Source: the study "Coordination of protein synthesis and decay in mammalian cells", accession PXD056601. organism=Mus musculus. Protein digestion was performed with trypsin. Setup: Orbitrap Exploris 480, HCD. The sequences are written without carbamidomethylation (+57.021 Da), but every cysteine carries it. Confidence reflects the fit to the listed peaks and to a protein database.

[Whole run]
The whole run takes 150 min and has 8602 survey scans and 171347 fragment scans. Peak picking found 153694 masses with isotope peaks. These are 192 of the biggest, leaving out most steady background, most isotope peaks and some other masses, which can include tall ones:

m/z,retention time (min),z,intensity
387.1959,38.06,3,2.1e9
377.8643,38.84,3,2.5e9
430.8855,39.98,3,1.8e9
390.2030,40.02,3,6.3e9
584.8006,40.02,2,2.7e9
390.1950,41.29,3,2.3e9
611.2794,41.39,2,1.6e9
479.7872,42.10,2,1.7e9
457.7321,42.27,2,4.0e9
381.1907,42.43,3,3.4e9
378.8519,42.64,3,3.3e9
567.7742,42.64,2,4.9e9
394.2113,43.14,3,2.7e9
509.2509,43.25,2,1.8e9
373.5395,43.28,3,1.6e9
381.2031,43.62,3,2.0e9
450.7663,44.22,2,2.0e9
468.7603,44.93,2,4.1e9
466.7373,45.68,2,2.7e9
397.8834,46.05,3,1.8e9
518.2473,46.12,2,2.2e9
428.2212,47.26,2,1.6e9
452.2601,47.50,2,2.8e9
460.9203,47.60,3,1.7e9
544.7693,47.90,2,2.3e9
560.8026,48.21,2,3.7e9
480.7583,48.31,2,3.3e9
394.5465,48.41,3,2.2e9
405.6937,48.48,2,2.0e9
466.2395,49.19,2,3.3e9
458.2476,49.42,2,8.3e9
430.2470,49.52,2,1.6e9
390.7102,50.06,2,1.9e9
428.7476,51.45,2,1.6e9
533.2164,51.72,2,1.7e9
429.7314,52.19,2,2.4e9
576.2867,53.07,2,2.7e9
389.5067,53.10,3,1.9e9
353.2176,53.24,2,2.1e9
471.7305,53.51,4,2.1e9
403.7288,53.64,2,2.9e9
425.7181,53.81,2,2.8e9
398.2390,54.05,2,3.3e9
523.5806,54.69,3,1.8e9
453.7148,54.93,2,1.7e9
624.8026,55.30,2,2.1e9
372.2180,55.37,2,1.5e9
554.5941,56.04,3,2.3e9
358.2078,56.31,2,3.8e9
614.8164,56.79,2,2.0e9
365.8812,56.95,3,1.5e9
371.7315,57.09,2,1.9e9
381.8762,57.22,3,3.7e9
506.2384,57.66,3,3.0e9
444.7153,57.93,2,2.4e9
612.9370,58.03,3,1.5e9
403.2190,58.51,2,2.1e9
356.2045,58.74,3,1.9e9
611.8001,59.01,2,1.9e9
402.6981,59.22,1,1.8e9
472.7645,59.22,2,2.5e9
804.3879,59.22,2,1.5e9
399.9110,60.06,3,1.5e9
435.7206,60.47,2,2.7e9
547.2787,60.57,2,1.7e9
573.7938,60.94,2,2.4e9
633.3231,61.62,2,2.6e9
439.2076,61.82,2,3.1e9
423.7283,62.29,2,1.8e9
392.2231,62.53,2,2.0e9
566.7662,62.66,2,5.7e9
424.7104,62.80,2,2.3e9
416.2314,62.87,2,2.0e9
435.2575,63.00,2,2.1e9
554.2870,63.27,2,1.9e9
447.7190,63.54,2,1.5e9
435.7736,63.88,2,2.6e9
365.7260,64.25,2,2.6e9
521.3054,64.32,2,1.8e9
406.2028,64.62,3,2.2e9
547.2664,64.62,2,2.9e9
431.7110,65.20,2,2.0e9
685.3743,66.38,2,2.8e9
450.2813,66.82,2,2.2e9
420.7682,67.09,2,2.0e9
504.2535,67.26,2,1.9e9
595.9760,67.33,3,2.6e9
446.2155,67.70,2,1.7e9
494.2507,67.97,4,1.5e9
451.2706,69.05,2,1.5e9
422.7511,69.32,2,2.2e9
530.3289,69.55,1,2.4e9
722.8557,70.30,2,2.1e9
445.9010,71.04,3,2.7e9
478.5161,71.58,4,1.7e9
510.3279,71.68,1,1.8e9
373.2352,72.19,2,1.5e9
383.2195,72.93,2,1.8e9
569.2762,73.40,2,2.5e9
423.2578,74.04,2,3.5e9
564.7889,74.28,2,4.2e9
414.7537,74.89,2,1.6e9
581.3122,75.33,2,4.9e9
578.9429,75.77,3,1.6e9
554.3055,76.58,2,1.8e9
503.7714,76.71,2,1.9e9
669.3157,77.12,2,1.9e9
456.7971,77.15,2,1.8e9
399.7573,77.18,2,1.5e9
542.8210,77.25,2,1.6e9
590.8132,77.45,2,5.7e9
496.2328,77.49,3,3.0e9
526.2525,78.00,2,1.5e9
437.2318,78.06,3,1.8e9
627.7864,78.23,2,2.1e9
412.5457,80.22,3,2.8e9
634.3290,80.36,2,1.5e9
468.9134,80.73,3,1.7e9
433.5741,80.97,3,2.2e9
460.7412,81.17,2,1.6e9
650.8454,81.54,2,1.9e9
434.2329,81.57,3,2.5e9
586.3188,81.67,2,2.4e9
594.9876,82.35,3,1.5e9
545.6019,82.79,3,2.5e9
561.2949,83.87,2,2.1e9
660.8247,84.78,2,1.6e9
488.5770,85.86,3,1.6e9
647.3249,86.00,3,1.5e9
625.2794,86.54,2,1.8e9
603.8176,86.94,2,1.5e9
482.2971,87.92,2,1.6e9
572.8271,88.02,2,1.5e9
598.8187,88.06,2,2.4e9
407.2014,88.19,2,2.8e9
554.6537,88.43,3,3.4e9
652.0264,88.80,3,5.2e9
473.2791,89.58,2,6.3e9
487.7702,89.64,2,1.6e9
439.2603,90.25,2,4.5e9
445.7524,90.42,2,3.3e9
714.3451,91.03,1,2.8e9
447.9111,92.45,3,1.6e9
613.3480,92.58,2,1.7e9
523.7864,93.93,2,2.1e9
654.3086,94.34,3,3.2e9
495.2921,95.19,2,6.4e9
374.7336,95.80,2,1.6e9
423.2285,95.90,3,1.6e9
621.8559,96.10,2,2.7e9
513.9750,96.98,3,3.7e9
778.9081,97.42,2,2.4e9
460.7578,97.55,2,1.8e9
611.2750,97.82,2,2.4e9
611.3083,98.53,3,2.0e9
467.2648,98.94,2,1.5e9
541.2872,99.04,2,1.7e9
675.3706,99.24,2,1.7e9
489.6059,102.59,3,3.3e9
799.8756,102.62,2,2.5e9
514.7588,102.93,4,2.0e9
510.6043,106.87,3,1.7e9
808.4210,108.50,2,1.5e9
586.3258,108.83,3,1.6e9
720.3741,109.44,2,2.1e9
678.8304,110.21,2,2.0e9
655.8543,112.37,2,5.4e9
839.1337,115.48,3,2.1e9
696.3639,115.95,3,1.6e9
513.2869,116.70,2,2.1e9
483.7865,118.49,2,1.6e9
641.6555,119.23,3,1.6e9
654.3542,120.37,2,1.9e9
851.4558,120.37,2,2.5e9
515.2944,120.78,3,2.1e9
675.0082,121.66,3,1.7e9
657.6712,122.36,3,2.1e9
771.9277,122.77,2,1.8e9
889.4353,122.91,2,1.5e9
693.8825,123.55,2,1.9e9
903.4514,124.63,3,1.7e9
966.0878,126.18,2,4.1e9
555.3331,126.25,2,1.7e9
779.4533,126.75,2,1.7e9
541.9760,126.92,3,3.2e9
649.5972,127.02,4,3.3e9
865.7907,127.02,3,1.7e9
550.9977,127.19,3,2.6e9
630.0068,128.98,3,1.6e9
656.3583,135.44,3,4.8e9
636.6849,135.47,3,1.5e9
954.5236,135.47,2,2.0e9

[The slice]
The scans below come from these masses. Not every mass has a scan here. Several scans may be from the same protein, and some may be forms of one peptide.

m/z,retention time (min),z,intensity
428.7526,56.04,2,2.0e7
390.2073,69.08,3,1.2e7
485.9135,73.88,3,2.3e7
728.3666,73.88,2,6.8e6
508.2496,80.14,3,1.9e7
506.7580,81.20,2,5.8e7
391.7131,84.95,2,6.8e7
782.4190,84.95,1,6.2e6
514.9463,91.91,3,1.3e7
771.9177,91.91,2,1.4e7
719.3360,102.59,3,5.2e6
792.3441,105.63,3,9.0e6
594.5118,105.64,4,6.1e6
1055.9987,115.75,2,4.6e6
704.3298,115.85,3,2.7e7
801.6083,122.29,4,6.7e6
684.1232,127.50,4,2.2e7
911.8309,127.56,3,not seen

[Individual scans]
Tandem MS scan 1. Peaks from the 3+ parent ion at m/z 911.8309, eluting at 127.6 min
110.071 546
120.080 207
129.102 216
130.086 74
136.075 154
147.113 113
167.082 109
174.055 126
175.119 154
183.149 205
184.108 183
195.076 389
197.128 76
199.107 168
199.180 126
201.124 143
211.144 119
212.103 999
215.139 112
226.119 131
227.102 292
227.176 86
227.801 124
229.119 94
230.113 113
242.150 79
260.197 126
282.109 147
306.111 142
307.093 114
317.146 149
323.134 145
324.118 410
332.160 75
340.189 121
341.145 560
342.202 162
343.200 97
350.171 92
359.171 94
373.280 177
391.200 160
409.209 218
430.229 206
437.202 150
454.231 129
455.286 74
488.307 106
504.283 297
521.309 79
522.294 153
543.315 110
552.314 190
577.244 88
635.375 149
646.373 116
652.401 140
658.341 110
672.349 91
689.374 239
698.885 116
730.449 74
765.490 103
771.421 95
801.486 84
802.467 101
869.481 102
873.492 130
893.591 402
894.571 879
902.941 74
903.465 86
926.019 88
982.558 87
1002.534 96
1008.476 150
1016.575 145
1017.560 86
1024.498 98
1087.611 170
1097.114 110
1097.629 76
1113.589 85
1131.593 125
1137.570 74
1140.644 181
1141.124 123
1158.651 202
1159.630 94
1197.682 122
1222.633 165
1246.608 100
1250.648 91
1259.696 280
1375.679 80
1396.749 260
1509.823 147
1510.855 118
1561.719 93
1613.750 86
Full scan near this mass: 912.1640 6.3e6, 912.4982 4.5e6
Matches:
1. NPELSTQLIDIIHTAASQANKDLLK [very strong]
Source protein: Testis-expressed protein 10 (Tex10, Q3URQ0)
Interpreted peaks: imm(H) at 110.071, y1-H2O at 129.102, y1-NH3 at 130.086, y1 at 147.113, a2 at 184.108, b2-NH3 at 195.076, b2 at 212.103, int AAS at 230.113, y2 at 260.197, int STQ at 317.146, b3-H2O at 323.134, b3-NH3 at 324.118, int PEL at 340.189, b3 at 341.145, int LID at 342.202, int TQL at 343.200, y3 at 373.280, int LSTQ at 430.229, b4-NH3 at 437.202, b4 at 454.231, int LIDI at 455.286, y4 at 488.307, y13++ at 698.885, y6 at 730.449, y7 at 801.486, y16++ at 869.481, y17++ at 926.019, y18++ at 982.558, b19++ at 1002.534, y9 at 1016.575, y10 at 1087.611, y20++ at 1097.114, y21++ at 1140.644, y11 at 1158.651, y12 at 1259.696, y13 at 1396.749, y14 at 1509.823

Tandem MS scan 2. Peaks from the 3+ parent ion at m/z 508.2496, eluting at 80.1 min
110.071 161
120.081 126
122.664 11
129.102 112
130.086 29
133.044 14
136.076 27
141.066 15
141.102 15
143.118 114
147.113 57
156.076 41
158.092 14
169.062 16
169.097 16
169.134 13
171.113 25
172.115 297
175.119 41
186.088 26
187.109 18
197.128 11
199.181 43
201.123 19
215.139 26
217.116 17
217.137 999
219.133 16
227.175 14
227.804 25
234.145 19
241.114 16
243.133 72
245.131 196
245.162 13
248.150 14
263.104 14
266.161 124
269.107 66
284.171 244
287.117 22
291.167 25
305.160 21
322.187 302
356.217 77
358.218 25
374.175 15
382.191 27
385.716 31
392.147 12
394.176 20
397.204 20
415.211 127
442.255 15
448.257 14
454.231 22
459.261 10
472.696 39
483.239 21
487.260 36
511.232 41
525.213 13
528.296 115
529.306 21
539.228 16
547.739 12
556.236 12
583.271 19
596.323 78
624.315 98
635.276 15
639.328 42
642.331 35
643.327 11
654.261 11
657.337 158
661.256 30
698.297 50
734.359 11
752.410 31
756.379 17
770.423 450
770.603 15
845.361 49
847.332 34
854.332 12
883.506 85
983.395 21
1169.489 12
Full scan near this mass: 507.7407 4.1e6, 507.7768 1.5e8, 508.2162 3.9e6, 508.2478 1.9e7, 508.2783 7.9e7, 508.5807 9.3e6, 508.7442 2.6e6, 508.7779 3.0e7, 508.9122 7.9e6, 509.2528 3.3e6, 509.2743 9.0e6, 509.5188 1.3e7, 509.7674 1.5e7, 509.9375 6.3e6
Matches:
1. ANLIKEAEEMCSK [strong]
Source protein: N-alpha-acetyltransferase 15, NatA auxiliary subunit (Naa15, Q80UM3)
Interpreted peaks: y1-H2O at 129.102, y1-NH3 at 130.086, imm(C(cam)) at 133.044, y1 at 147.113, a2 at 158.092, b2-NH3 at 169.062, b2 at 186.088, y2-NH3 at 217.116, y2 at 234.145, y6++ at 392.147, y3 at 394.176, y4 at 525.213, y9++ at 556.236, y5 at 654.261, y7 at 854.332, y8 at 983.395
Probable second peptide in the scan: MILEIMHK/2 at m/z 507.78, with b2 at 245.131, y2 at 284.171, b3 at 358.218, y3 at 415.211, b4 at 487.260, y4 at 528.296, y5 at 657.337, y6 at 770.423, y7 at 883.506

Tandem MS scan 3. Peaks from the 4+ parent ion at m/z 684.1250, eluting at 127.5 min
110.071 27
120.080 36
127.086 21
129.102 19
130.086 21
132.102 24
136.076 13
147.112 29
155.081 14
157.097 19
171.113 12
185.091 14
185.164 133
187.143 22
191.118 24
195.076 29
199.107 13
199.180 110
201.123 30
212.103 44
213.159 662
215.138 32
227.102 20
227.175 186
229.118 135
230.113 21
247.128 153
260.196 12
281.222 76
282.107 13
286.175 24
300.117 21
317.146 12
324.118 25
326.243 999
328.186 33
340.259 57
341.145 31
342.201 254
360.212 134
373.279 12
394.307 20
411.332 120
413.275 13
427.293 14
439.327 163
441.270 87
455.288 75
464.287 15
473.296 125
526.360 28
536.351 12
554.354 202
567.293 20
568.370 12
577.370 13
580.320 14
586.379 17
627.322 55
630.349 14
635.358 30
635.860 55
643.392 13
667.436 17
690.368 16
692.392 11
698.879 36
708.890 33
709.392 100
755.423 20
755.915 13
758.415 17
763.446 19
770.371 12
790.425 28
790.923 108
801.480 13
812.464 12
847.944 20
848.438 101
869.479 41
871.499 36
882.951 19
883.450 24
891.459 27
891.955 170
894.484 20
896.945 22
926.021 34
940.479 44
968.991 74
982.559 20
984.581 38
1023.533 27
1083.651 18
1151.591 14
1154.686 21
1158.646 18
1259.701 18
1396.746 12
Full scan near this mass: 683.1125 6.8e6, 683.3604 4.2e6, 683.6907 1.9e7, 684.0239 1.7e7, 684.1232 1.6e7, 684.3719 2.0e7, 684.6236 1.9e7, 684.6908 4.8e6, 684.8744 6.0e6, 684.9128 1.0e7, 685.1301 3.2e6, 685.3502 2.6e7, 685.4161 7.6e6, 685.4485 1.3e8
Same neutral mass as scan 1, in a different charge state and at about the same time. Recurring here: that scan's y7, y11, y12, y13, y13++, y16++, y17++ and y18++.
Matches:
1. NPELSTQLIDIIHTAASQANKDLLK [strong]
Source protein: Testis-expressed protein 10 (Tex10, Q3URQ0)
Interpreted peaks: imm(H) at 110.071, y1-H2O at 129.102, y1-NH3 at 130.086, y1 at 147.112, y3++ at 187.143, b2-NH3 at 195.076, b2 at 212.103, y2 at 260.196, b3-NH3 at 324.118, b3 at 341.145, y3 at 373.279, y12++ at 630.349, y13-NH3++ at 690.368, y13++ at 698.879, y14++ at 755.423, b7 at 770.371, y7 at 801.480, y16++ at 869.479, b8 at 883.450, y17++ at 926.021, y18++ at 982.559, y11 at 1158.646, y12 at 1259.701, y13 at 1396.746

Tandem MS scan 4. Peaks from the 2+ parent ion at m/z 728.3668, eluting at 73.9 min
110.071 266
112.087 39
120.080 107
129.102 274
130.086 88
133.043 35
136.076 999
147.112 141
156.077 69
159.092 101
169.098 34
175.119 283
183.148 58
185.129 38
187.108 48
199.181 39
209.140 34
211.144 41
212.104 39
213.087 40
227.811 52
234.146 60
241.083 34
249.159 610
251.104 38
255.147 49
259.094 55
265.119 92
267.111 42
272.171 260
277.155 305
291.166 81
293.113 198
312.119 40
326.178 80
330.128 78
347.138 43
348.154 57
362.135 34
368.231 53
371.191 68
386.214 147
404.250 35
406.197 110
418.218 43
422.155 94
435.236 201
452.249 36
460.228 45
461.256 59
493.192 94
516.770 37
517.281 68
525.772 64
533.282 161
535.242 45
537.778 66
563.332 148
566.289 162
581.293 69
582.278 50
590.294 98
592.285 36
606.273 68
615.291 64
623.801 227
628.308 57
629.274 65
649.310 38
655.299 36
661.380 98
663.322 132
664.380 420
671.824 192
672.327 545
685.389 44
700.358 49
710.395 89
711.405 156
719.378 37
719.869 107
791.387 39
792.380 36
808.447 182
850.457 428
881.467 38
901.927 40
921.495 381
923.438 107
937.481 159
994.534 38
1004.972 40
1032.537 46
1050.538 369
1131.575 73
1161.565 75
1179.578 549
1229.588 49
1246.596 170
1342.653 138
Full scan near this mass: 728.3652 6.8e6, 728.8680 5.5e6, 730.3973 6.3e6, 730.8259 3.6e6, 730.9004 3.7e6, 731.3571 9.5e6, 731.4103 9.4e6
Matches:
1. IYEEAWTKYPR [very strong]
Source protein: N-alpha-acetyltransferase 15, NatA auxiliary subunit (Naa15, Q80UM3)
Interpreted peaks: imm(R-NH3) at 112.087, imm(Y) at 136.076, imm(W) at 159.092, y1 at 175.119, int EE-H2O at 241.083, a2 at 249.159, y2-NH3 at 255.147, int EE at 259.094, int YE-CO at 265.119, y2 at 272.171, b2 at 277.155, int YE at 293.113, int EEA-H2O at 312.119, int EEA at 330.128, b3 at 406.197, int YEE at 422.155, y3 at 435.236, y7-H2O++ at 452.249, y7++ at 461.256, int YEEA at 493.192, y8-H2O++ at 516.770, y8++ at 525.772, b4 at 535.242, y4 at 563.332, y9-H2O++ at 581.293, y9++ at 590.294, b5 at 606.273, y5 at 664.380, y10++ at 671.824, y6 at 850.457, y7 at 921.495, y8 at 1050.538, y9-H2O at 1161.565, y9 at 1179.578, y10 at 1342.653

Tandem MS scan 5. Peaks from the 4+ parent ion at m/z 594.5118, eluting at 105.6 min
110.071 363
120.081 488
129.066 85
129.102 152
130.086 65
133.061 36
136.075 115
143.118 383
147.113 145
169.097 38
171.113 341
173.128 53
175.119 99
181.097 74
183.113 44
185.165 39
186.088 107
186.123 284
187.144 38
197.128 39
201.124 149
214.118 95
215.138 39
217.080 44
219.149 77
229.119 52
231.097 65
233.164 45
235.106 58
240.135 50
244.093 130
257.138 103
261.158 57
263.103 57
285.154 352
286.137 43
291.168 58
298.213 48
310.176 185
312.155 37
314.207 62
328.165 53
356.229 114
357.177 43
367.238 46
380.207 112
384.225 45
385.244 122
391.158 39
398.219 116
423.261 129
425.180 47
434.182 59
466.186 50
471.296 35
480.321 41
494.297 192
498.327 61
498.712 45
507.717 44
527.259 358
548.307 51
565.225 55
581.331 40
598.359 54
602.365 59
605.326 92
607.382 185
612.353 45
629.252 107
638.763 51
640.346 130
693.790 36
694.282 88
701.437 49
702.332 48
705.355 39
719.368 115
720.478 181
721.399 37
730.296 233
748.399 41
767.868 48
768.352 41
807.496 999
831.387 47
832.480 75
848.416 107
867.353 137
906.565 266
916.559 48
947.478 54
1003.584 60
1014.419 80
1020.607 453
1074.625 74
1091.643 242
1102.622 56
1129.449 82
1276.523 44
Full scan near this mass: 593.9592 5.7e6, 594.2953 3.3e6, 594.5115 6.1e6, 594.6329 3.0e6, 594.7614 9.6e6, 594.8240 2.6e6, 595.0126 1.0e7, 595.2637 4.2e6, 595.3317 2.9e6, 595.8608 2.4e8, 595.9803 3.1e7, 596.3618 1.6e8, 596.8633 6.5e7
Matches:
1. HFIEITDDQFDFHTYCMR [moderate]
2. HFLEITDDQFDFHTYCMR [very weak]
The I/L forms fit the peaks equally well.
Source protein: N-alpha-acetyltransferase 15, NatA auxiliary subunit (Naa15, Q80UM3) (or a close relative)
Interpreted peaks under the best match: imm(H) at 110.071, imm(F) at 120.081, imm(Y) at 136.075, y1 at 175.119, a2 at 257.138, b3-H2O at 380.207, b3 at 398.219, y6-H2O++ at 425.180, y6++ at 434.182, y3 at 466.186, y7-H2O++ at 498.712, y7++ at 507.717, b4 at 527.259, y8++ at 565.225, y4 at 629.252, y9++ at 638.763, b5 at 640.346, y10-H2O++ at 693.790, y10-NH3++ at 694.282, y5 at 730.296, y6 at 867.353, y7 at 1014.419, y8 at 1129.449, y9 at 1276.523
Probable second peptide in the scan: GADFLVTEVENGGSLGSK/3 at m/z 593.96, with b2 at 129.066, y1 at 147.113, b3 at 244.093, y3 at 291.168, b4 at 391.158, y7 at 605.326, y8 at 719.368, y10 at 947.478

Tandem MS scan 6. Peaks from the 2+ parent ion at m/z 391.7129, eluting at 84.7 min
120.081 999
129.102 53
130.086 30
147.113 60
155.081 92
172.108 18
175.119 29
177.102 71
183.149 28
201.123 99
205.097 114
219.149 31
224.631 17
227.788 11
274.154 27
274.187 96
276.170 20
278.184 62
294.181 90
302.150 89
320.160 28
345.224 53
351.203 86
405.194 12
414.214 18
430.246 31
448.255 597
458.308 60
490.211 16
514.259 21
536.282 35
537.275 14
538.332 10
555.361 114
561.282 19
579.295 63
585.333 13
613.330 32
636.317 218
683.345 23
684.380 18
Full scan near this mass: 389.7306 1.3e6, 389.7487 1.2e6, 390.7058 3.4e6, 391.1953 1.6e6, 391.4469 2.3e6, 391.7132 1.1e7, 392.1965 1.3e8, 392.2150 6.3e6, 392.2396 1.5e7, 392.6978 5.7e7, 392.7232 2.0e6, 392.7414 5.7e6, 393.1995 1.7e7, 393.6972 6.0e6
Matches:
1. VFGQGFK [very strong]
Source protein: von Willebrand factor D and EGF domains (Vwde, A0A0N4SVZ4)
Interpreted peaks: imm(F) at 120.081, y1-H2O at 129.102, y1-NH3 at 130.086, y1 at 147.113, int FG-CO at 177.102, int FG at 205.097, a2 at 219.149, a3 at 276.170, y2 at 294.181, y3 at 351.203, b4-H2O at 414.214, y5 at 536.282, b6 at 636.317, y6 at 683.345

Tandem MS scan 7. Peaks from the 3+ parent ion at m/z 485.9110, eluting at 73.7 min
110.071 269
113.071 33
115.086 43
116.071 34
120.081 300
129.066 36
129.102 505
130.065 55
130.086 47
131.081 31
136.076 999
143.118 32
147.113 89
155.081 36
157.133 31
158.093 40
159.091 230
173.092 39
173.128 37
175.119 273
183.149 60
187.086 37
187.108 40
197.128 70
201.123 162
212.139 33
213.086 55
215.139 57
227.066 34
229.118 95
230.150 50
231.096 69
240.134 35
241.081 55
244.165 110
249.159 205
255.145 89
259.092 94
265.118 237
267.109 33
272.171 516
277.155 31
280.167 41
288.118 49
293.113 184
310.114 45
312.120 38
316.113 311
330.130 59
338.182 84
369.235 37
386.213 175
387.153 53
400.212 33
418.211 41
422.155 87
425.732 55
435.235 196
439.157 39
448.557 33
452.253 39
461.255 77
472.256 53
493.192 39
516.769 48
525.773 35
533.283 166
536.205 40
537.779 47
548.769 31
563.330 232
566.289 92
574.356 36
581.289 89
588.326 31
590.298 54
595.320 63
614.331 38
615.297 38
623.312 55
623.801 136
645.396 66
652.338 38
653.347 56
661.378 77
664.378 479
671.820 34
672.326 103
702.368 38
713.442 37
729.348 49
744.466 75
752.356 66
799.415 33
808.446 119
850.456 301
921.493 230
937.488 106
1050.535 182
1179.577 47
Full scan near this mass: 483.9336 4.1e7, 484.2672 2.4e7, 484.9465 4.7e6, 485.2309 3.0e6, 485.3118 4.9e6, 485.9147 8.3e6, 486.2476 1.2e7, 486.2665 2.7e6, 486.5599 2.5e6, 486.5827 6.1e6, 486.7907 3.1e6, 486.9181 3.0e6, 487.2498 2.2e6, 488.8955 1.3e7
Same neutral mass as scan 4, at another charge and at about the same time. Shared peaks include that scan's y6, y7, y7++, y8, y8++, y9, y9++ and y10++.
Matches:
1. IYEEAWTKYPR [very strong]
Source protein: N-alpha-acetyltransferase 15, NatA auxiliary subunit (Naa15, Q80UM3)
Interpreted peaks: imm(Y) at 136.076, y1-NH3 at 158.093, imm(W) at 159.091, y1 at 175.119, int TK-H2O at 212.139, int TK at 230.150, int EE-CO at 231.096, int EE-H2O at 241.081, a2 at 249.159, y2-NH3 at 255.145, int EE at 259.092, int YE-CO at 265.118, y2 at 272.171, b2 at 277.155, int YE at 293.113, int EEA-H2O at 312.120, int EEA at 330.130, y3-NH3 at 418.211, int YEE at 422.155, y6++ at 425.732, y3 at 435.235, y7++ at 461.255, int YEEA at 493.192, y8-H2O++ at 516.769, y8++ at 525.773, y4 at 563.330, y9-H2O++ at 581.289, y9++ at 590.298, y5 at 664.378, y10++ at 671.820, y6 at 850.456, y7 at 921.493, y8 at 1050.535, y9 at 1179.577

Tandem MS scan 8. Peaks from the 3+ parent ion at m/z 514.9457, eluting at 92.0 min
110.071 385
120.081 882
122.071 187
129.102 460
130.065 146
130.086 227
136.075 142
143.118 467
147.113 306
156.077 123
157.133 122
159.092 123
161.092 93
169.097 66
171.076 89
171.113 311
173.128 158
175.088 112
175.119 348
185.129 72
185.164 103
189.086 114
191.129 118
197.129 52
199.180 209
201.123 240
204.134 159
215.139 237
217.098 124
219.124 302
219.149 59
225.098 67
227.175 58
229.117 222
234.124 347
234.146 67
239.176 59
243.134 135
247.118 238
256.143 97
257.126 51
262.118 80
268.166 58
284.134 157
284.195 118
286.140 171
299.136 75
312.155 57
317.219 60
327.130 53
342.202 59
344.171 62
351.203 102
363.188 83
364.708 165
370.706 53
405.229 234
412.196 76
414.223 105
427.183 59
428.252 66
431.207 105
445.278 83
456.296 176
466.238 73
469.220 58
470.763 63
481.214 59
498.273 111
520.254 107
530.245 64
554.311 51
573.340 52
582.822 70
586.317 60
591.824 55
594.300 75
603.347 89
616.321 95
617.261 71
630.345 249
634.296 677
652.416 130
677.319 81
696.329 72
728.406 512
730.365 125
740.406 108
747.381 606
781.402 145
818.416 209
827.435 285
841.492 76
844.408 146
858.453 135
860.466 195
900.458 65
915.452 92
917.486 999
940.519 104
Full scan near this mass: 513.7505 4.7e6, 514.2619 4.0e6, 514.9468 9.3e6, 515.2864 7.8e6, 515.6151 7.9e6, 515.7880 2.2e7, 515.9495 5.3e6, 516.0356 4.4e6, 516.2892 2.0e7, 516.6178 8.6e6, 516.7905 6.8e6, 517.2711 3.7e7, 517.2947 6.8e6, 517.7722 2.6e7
Matches:
1. NFVELISHQQLSK [very strong]
Source protein: Testis-expressed protein 10 (Tex10, Q3URQ0)
Interpreted peaks: imm(H) at 110.071, imm(F) at 120.081, y1-H2O at 129.102, y1-NH3 at 130.086, y1 at 147.113, a2 at 234.124, y2 at 234.146, b2 at 262.118, int VEL at 342.202, y6++ at 370.706, y7++ at 414.223, int ISHQ at 466.238, y8++ at 470.763, int SHQQ at 481.214, y10-H2O++ at 582.822, y5-NH3 at 586.317, y10++ at 591.824, y5 at 603.347, y6 at 740.406, y7 at 827.435, y8 at 940.519
Probable second peptide in the scan: TSLPWQGLK/2 at m/z 515.29, with b2 at 189.086, y3 at 317.219, y4 at 445.278, y6 at 728.406, y7 at 841.492

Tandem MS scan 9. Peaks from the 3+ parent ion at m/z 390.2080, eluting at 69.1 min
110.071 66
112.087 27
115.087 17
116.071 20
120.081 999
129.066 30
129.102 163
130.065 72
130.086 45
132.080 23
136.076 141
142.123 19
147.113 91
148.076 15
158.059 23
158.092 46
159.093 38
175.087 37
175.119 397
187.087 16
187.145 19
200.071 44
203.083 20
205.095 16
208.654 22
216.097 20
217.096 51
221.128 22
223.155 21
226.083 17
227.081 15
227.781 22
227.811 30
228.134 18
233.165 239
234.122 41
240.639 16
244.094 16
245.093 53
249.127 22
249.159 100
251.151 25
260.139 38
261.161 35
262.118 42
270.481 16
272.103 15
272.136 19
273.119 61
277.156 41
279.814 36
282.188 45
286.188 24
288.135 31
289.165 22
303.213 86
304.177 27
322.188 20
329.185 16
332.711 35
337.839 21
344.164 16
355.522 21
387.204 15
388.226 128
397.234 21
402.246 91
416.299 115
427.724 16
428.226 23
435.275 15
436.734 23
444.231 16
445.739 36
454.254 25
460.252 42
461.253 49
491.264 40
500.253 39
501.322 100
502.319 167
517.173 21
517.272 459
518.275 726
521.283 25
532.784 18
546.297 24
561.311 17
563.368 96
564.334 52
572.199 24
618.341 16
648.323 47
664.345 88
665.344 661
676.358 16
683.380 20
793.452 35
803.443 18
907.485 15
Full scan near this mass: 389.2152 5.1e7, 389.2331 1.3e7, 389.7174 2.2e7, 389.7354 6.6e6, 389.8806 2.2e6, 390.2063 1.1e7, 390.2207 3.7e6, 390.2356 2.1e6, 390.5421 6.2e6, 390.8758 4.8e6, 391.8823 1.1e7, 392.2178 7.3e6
Matches:
1. NFNETFLKR [very strong]
Source protein: N-alpha-acetyltransferase 15, NatA auxiliary subunit (Naa15, Q80UM3)
Interpreted peaks: imm(R-NH3) at 112.087, imm(F) at 120.081, y1-NH3 at 158.092, y1 at 175.119, y3++ at 208.654, a2 at 234.122, b2-NH3 at 245.093, b2 at 262.118, y4++ at 282.188, y2-NH3 at 286.188, y2 at 303.213, y5++ at 332.711, y6-H2O++ at 388.226, y6++ at 397.234, y3 at 416.299, y7-NH3++ at 445.739, y7++ at 454.254, y4 at 563.368, y6 at 793.452

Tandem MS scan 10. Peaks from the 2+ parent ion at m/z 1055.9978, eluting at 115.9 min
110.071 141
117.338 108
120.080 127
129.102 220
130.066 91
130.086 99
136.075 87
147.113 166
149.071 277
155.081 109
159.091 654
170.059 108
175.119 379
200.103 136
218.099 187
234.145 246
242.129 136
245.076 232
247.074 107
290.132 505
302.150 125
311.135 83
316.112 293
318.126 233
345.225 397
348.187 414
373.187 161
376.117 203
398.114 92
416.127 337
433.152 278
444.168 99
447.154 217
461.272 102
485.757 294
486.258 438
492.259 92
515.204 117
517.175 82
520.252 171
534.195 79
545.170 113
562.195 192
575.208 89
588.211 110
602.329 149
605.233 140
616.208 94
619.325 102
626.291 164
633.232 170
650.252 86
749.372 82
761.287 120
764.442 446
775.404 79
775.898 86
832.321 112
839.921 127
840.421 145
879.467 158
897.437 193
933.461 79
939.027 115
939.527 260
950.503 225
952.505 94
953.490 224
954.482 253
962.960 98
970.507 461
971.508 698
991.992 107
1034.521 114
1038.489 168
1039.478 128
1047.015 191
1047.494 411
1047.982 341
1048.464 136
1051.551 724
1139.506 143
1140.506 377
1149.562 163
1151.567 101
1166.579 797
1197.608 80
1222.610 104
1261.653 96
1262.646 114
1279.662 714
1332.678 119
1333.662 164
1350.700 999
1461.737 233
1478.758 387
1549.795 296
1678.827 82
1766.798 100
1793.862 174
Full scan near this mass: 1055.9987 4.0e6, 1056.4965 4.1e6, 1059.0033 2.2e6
Matches:
1. WMDEAQALDTADRFINSK [very strong]
Source protein: N-alpha-acetyltransferase 15, NatA auxiliary subunit (Naa15, Q80UM3)
Interpreted peaks: imm(F) at 120.080, y1-H2O at 129.102, y1-NH3 at 130.086, y1 at 147.113, imm(W) at 159.091, int AQ at 200.103, y2 at 234.145, int DE at 245.076, int MD at 247.074, a2 at 290.132, int DEA at 316.112, b2 at 318.126, y3 at 348.187, int MDE at 376.117, b3 at 433.152, int MDEA at 447.154, y4 at 461.272, b4 at 562.195, a5 at 605.233, b5 at 633.232, b6 at 761.287, y6 at 764.442, y14++ at 775.404, y14++ M+1 at 775.898, b7 at 832.321, y15++ at 839.921, y15++ M+1 at 840.421, y7 at 879.467, y16++ at 897.437, y8 at 950.503, y17++ at 962.960, y9-NH3 at 1034.521, y9 at 1051.551, y10-NH3 at 1149.562, y10 at 1166.579, y11-H2O at 1261.653, y11-NH3 at 1262.646, y11 at 1279.662, y12-H2O at 1332.678, y12-NH3 at 1333.662, y12 at 1350.700, y13-NH3 at 1461.737, y13 at 1478.758, y14 at 1549.795, y15 at 1678.827, y16 at 1793.862

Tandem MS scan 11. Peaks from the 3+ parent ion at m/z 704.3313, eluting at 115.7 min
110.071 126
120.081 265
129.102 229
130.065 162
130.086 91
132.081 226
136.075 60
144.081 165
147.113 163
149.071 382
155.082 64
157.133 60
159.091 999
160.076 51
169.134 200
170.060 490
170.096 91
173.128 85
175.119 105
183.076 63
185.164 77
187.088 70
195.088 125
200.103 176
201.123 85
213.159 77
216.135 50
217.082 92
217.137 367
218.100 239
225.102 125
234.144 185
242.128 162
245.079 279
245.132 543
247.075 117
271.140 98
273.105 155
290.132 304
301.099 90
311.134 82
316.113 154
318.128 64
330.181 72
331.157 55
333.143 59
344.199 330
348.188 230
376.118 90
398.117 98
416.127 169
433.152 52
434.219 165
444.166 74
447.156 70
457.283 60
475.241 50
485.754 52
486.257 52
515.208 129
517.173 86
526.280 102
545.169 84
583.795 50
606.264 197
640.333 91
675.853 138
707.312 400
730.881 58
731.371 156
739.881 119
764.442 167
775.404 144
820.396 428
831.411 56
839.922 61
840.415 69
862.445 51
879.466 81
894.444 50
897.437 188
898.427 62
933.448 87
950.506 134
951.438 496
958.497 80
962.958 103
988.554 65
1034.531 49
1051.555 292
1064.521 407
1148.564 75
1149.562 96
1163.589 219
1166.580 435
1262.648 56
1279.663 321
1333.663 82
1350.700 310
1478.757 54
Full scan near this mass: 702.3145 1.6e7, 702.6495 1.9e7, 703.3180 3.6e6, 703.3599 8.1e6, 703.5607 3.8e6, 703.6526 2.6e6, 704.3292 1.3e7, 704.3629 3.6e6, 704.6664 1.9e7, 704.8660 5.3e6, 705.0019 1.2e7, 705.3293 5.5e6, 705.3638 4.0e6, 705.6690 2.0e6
The same neutral mass as scan 10, in a different charge state and at about the same time. Recurring here: that scan's y10, y11, y12, y13, y14++, y15++, y16++ and y17++.
Matches:
1. WMDEAQALDTADRFINSK [very strong]
Source protein: N-alpha-acetyltransferase 15, NatA auxiliary subunit (Naa15, Q80UM3)
Interpreted peaks: imm(F) at 120.081, y1-H2O at 129.102, y1-NH3 at 130.086, y1 at 147.113, imm(W) at 159.091, y2-H2O at 216.135, y2 at 234.144, int AQA at 271.140, a2 at 290.132, int DEA at 316.113, b2 at 318.128, y3-H2O at 330.181, y3-NH3 at 331.157, y3 at 348.188, int MDE at 376.118, b3 at 433.152, int MDEA at 447.156, y9++ at 526.280, y10++ at 583.795, y11++ at 640.333, y12++ at 675.853, y13-H2O++ at 730.881, y13-NH3++ at 731.371, y13++ at 739.881, y6 at 764.442, y14++ at 775.404, y15-NH3++ at 831.411, y15++ at 839.922, y7-NH3 at 862.445, y7 at 879.466, y16++ at 897.437, y8 at 950.506, y17++ at 962.958, y9-NH3 at 1034.531, y9 at 1051.555, y10-H2O at 1148.564, y10-NH3 at 1149.562, y10 at 1166.580, y11-NH3 at 1262.648, y11 at 1279.663, y12-NH3 at 1333.663, y12 at 1350.700, y13 at 1478.757
Probable second peptide in the scan: IMVLMLTGDMQR/2 at m/z 704.37, with y1 at 175.119, b2 at 245.132, b3 at 344.199, y3 at 434.219, b4 at 457.283, y5 at 606.264, y6 at 707.312, y7 at 820.396, y8 at 951.438, y9 at 1064.521, y10 at 1163.589

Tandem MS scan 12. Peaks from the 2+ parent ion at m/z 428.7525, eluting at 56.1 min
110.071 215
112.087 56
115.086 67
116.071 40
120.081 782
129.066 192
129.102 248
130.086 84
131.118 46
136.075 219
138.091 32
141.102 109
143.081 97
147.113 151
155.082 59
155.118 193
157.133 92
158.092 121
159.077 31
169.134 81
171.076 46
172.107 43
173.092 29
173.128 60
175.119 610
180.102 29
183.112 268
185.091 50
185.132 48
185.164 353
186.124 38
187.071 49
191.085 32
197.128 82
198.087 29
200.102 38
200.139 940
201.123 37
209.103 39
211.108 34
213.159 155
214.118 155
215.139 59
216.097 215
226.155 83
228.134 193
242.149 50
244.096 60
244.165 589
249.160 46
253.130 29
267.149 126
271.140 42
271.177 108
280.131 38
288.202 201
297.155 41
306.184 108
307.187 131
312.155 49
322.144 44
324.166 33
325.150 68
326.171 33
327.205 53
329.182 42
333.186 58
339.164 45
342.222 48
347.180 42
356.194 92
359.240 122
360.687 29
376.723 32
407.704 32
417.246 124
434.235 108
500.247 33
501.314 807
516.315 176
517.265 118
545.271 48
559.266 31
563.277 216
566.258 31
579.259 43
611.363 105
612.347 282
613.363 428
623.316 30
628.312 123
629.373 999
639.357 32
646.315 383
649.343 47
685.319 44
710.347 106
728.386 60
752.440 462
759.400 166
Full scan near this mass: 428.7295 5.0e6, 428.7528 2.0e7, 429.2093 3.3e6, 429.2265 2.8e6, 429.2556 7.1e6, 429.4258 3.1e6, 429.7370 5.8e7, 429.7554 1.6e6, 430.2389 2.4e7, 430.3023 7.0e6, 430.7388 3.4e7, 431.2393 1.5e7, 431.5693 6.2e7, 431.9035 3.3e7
Matches:
1. NLQAAALR [very strong]
Source protein: Testis-expressed protein 10 (Tex10, Q3URQ0)
Interpreted peaks: imm(R-NH3) at 112.087, y1-NH3 at 158.092, y1 at 175.119, a2 at 200.139, b2-NH3 at 211.108, int AAA at 214.118, b2 at 228.134, int QAA at 271.140, y2-NH3 at 271.177, y2 at 288.202, b3-NH3 at 339.164, b3 at 356.194, y3 at 359.240, y5 at 501.314, y6-NH3 at 612.347, y6 at 629.373

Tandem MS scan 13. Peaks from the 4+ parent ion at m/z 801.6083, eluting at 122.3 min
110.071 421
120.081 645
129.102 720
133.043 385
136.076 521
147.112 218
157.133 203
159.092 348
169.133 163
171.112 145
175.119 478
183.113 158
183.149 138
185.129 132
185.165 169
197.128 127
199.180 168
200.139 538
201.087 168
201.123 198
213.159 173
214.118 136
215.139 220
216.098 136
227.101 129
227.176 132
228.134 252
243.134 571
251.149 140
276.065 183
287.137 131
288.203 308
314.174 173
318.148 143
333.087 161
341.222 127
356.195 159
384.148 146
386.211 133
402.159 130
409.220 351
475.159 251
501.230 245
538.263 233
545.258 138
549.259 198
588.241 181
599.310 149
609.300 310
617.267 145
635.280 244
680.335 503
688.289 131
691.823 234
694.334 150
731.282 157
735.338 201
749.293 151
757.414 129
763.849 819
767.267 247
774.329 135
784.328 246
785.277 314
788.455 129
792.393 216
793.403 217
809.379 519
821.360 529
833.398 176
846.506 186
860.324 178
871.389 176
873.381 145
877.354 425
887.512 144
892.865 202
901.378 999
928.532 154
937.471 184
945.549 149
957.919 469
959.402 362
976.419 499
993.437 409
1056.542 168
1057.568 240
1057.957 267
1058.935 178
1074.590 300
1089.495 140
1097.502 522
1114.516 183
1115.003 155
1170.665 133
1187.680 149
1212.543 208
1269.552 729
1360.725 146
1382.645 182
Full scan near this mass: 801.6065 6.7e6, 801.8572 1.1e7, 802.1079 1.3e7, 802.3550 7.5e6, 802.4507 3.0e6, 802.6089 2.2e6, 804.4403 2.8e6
Matches:
1. NLQTCMEVLEALCDGSLGDCKEAAEAYR [very strong]
Source protein: N-alpha-acetyltransferase 15, NatA auxiliary subunit (Naa15, Q80UM3)
Interpreted peaks: imm(C(cam)) at 133.043, imm(Y) at 136.076, int AL-CO at 157.133, int LG at 171.112, y1 at 175.119, int SL-H2O at 183.113, int AL at 185.129, int VL-CO at 185.165, a2 at 200.139, int EA at 201.087, int SL at 201.123, int VL at 213.159, int LE-CO at 215.139, b2 at 228.134, int LE at 243.134, int CD at 276.065, int CDG at 333.087, b3 at 356.195, y3 at 409.220, y4 at 538.263, y9++ at 549.259, y5 at 609.300, b5 at 617.267, y11++ at 635.280, y6 at 680.335, y12++ at 691.823, b6-NH3 at 731.282, y13++ at 735.338, y14++ at 763.849, y7 at 809.379, y15++ at 821.360, b7-NH3 at 860.324, b7 at 877.354, y16-NH3++ at 892.865, y16++ at 901.378, y8 at 937.471, y17++ at 957.919, b8-NH3 at 959.402, b8 at 976.419, y18++ at 993.437, y19++ at 1057.957, b9 at 1089.495, y9 at 1097.502, y10 at 1212.543, y11 at 1269.552, y12 at 1382.645

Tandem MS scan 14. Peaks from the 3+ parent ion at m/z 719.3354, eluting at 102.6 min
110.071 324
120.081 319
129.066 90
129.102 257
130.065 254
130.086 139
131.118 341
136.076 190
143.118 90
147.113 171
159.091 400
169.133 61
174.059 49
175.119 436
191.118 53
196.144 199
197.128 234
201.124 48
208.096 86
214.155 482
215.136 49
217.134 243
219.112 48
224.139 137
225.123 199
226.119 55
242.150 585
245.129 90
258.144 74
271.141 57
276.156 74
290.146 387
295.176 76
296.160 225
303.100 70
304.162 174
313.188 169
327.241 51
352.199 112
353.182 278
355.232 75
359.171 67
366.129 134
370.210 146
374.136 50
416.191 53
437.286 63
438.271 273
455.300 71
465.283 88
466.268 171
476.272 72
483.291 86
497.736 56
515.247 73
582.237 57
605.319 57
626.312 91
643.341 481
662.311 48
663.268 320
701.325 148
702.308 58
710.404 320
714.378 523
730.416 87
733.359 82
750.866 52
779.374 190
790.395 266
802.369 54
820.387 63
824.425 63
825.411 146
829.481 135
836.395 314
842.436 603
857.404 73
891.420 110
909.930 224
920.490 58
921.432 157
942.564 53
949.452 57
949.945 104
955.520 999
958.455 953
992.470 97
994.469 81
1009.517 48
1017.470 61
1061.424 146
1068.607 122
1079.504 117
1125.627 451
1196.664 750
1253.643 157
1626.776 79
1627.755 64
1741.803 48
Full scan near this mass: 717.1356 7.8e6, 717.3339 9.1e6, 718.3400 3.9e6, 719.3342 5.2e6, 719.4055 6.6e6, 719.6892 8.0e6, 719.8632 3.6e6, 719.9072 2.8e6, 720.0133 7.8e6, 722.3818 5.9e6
Matches:
1. DKAEAFASAWSAMGQETVEK [strong]
Source protein: COMM domain-containing protein 10 (Commd10, Q8JZY2)
Interpreted peaks: imm(F) at 120.081, y1-H2O at 129.102, y1-NH3 at 130.086, y1 at 147.113, imm(W) at 159.091, b2-H2O at 226.119, y2-H2O at 258.144, y2 at 276.156, y4 at 476.272, b5 at 515.247, y5 at 605.319, b6 at 662.311, b7 at 733.359, y7 at 790.395, b8-H2O at 802.369, b8 at 820.387, b9 at 891.420, y8 at 921.432, y9 at 992.470, y10 at 1079.504
Probable second peptide in the scan: QLAGILQAPLEER/2 at m/z 719.41, with y1 at 175.119, b2 at 242.150, y2 at 304.162, b3 at 313.188, b4 at 370.210, b5 at 483.291, y5 at 643.341, y6 at 714.378, y7 at 842.436, y8 at 955.520, y9 at 1068.607, y10 at 1125.627, y11 at 1196.664

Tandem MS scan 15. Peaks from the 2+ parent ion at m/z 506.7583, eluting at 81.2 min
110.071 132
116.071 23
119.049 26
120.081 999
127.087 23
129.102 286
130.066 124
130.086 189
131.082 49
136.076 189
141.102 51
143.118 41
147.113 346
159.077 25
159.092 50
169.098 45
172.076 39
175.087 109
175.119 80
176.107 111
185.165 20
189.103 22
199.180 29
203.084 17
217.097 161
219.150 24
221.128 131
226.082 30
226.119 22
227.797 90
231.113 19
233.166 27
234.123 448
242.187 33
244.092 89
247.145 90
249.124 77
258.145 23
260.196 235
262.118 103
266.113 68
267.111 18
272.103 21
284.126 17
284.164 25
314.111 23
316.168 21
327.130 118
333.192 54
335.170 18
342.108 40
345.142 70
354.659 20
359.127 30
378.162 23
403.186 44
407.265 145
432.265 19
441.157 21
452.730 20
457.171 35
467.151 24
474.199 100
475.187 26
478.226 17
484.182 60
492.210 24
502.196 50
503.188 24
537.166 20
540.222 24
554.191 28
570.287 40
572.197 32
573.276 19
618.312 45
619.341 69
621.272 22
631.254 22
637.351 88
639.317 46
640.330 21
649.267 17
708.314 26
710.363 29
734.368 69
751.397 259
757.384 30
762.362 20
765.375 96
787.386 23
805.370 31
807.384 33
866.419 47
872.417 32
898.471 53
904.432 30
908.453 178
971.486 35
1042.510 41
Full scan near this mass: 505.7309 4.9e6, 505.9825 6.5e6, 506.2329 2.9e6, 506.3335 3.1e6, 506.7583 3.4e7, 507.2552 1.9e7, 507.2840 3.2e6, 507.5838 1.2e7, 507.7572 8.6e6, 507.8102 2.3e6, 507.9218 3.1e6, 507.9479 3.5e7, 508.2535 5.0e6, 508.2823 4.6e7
Against scan 9, this peptide measures about 156.10 Da lighter. Shared peaks include that scan's b2. Moved by the same mass: scan 9's y2 to 147.113 (y1 here), y3 to 260.196 (y2 here), y4 to 407.265 (y3 here), y6 to 637.351 (y5 here).
Matches:
1. NFNETFLK [very strong]
Source protein: N-alpha-acetyltransferase 15, NatA auxiliary subunit (Naa15, Q80UM3)
Interpreted peaks: imm(F) at 120.081, y1-H2O at 129.102, y1-NH3 at 130.086, y1 at 147.113, int TF-CO at 221.128, int NE-H2O at 226.082, int TF-H2O at 231.113, a2 at 234.123, y2-H2O at 242.187, int NE at 244.092, int TF at 249.124, y2 at 260.196, b2 at 262.118, int NET-H2O at 327.130, int NET at 345.142, int ETF at 378.162, y3 at 407.265, int FNET at 492.210, y5-H2O at 619.341, y5 at 637.351, y6-NH3 at 734.368, y6 at 751.397, y7 at 898.471
Probable second peptide in the scan: EGPPPAVDGMHVWK/3 at m/z 507.25, with b3 at 284.126, y2 at 333.192, b5 at 478.226, y6 at 757.384, y9 at 1042.510

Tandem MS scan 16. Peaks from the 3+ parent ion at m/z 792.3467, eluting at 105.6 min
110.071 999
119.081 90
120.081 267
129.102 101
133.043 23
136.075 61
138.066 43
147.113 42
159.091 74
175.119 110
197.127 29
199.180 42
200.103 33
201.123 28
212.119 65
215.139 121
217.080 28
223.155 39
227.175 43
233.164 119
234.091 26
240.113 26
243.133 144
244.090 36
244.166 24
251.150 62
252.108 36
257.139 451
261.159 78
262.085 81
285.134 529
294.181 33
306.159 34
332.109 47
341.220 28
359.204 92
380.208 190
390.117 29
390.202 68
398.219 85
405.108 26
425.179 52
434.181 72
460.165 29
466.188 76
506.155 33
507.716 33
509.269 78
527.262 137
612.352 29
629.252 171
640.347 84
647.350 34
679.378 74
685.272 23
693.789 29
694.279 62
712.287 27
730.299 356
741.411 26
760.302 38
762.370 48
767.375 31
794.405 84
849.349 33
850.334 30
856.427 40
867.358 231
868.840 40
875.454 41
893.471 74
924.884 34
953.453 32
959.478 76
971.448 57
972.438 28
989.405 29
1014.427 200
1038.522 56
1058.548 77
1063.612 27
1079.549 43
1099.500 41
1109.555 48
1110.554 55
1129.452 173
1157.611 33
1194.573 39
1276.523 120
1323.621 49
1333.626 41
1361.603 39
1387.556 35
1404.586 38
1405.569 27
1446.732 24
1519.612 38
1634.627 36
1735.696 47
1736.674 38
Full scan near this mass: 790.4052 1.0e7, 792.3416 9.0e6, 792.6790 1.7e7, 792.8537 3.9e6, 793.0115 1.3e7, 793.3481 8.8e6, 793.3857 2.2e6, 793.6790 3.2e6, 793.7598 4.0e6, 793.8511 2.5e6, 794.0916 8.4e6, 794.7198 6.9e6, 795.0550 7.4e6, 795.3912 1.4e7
Matches:
1. HFIEITDDQFDFHTYCMR [moderate]
2. HFLEITDDQFDFHTYCMR [very weak]
The I/L forms fit the peaks equally well.
Source protein: N-alpha-acetyltransferase 15, NatA auxiliary subunit (Naa15, Q80UM3) (or a close relative)
Interpreted peaks under the best match: imm(H) at 110.071, imm(F) at 120.081, imm(C(cam)) at 133.043, imm(Y) at 136.075, y1 at 175.119, int IT-H2O at 197.127, int IT at 215.139, int TD at 217.080, int FI-CO at 233.164, int IE at 243.133, int DQ at 244.090, a2 at 257.139, int FI at 261.159, b2 at 285.134, y2 at 306.159, int TDD at 332.109, b3-H2O at 380.208, int FIE at 390.202, b3 at 398.219, y6-H2O++ at 425.179, y6++ at 434.181, int TDDQ at 460.165, y3 at 466.188, y7++ at 507.716, b4 at 527.262, a5 at 612.352, y4 at 629.252, b5 at 640.347, y10-H2O++ at 693.789, y10-NH3++ at 694.279, y5-H2O at 712.287, y5 at 730.299, y11++ at 760.302, y6-H2O at 849.349, y6-NH3 at 850.334, b7 at 856.427, y6 at 867.358, y14++ at 924.884, b8 at 971.448, y15++ at 989.405, y7 at 1014.427, b9 at 1099.500, y8 at 1129.452, y9 at 1276.523, b11 at 1361.603, y10-NH3 at 1387.556, y10 at 1404.586, y11 at 1519.612, y12 at 1634.627, y13 at 1735.696
Probable second peptide in the scan: TCEDWVDGISQFK/2 at m/z 792.85, with y1 at 147.113, b2 at 262.085, y2 at 294.181, b4 at 506.155, y4 at 509.269, y6 at 679.378, y7 at 794.405, y8 at 893.471, y9 at 1079.549, y10 at 1194.573, y11 at 1323.621

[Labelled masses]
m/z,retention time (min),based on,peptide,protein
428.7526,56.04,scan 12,NLQAAALR,Tex10
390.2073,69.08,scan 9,NFNETFLKR,Naa15
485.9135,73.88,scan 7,IYEEAWTKYPR,Naa15
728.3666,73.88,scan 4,IYEEAWTKYPR,Naa15
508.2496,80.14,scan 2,ANLIKEAEEMCSK,Naa15
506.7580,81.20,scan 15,NFNETFLK,Naa15
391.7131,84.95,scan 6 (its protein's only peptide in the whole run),VFGQGFK,Vwde (rests on one peptide)
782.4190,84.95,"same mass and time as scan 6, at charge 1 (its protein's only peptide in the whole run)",VFGQGFK,Vwde (rests on one peptide)
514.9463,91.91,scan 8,NFVELISHQQLSK,Tex10
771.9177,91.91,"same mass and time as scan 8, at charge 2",NFVELISHQQLSK,Tex10
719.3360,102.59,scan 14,DKAEAFASAWSAMGQETVEK,Commd10
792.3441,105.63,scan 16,HFIEITDDQFDFHTYCMR (I or L uncertain),Naa15 (or a close relative)
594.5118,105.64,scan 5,HFIEITDDQFDFHTYCMR (I or L uncertain),Naa15 (or a close relative)
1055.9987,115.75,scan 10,WMDEAQALDTADRFINSK,Naa15
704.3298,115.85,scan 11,WMDEAQALDTADRFINSK,Naa15
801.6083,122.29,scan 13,NLQTCMEVLEALCDGSLGDCKEAAEAYR,Naa15
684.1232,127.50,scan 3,NPELSTQLIDIIHTAASQANKDLLK,Tex10
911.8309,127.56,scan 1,NPELSTQLIDIIHTAASQANKDLLK,Tex10

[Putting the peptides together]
- Scans 1, 3, 8 and 12: 3 peptides of Testis-expressed protein 10 (Tex10, Q3URQ0). These scans cover residues 185-197 and 565-597 of its 928 residues.
- Scans 2, 4, 5, 7, 9, 10, 11, 13, 15 and 16: 7 peptides of N-alpha-acetyltransferase 15, NatA auxiliary subunit (Naa15, Q80UM3). These scans cover residues 279-289, 430-447, 455-467, 514-531, 748-756 and 797-824 of its 865 residues. 1 of the peptides could also come from a close relative.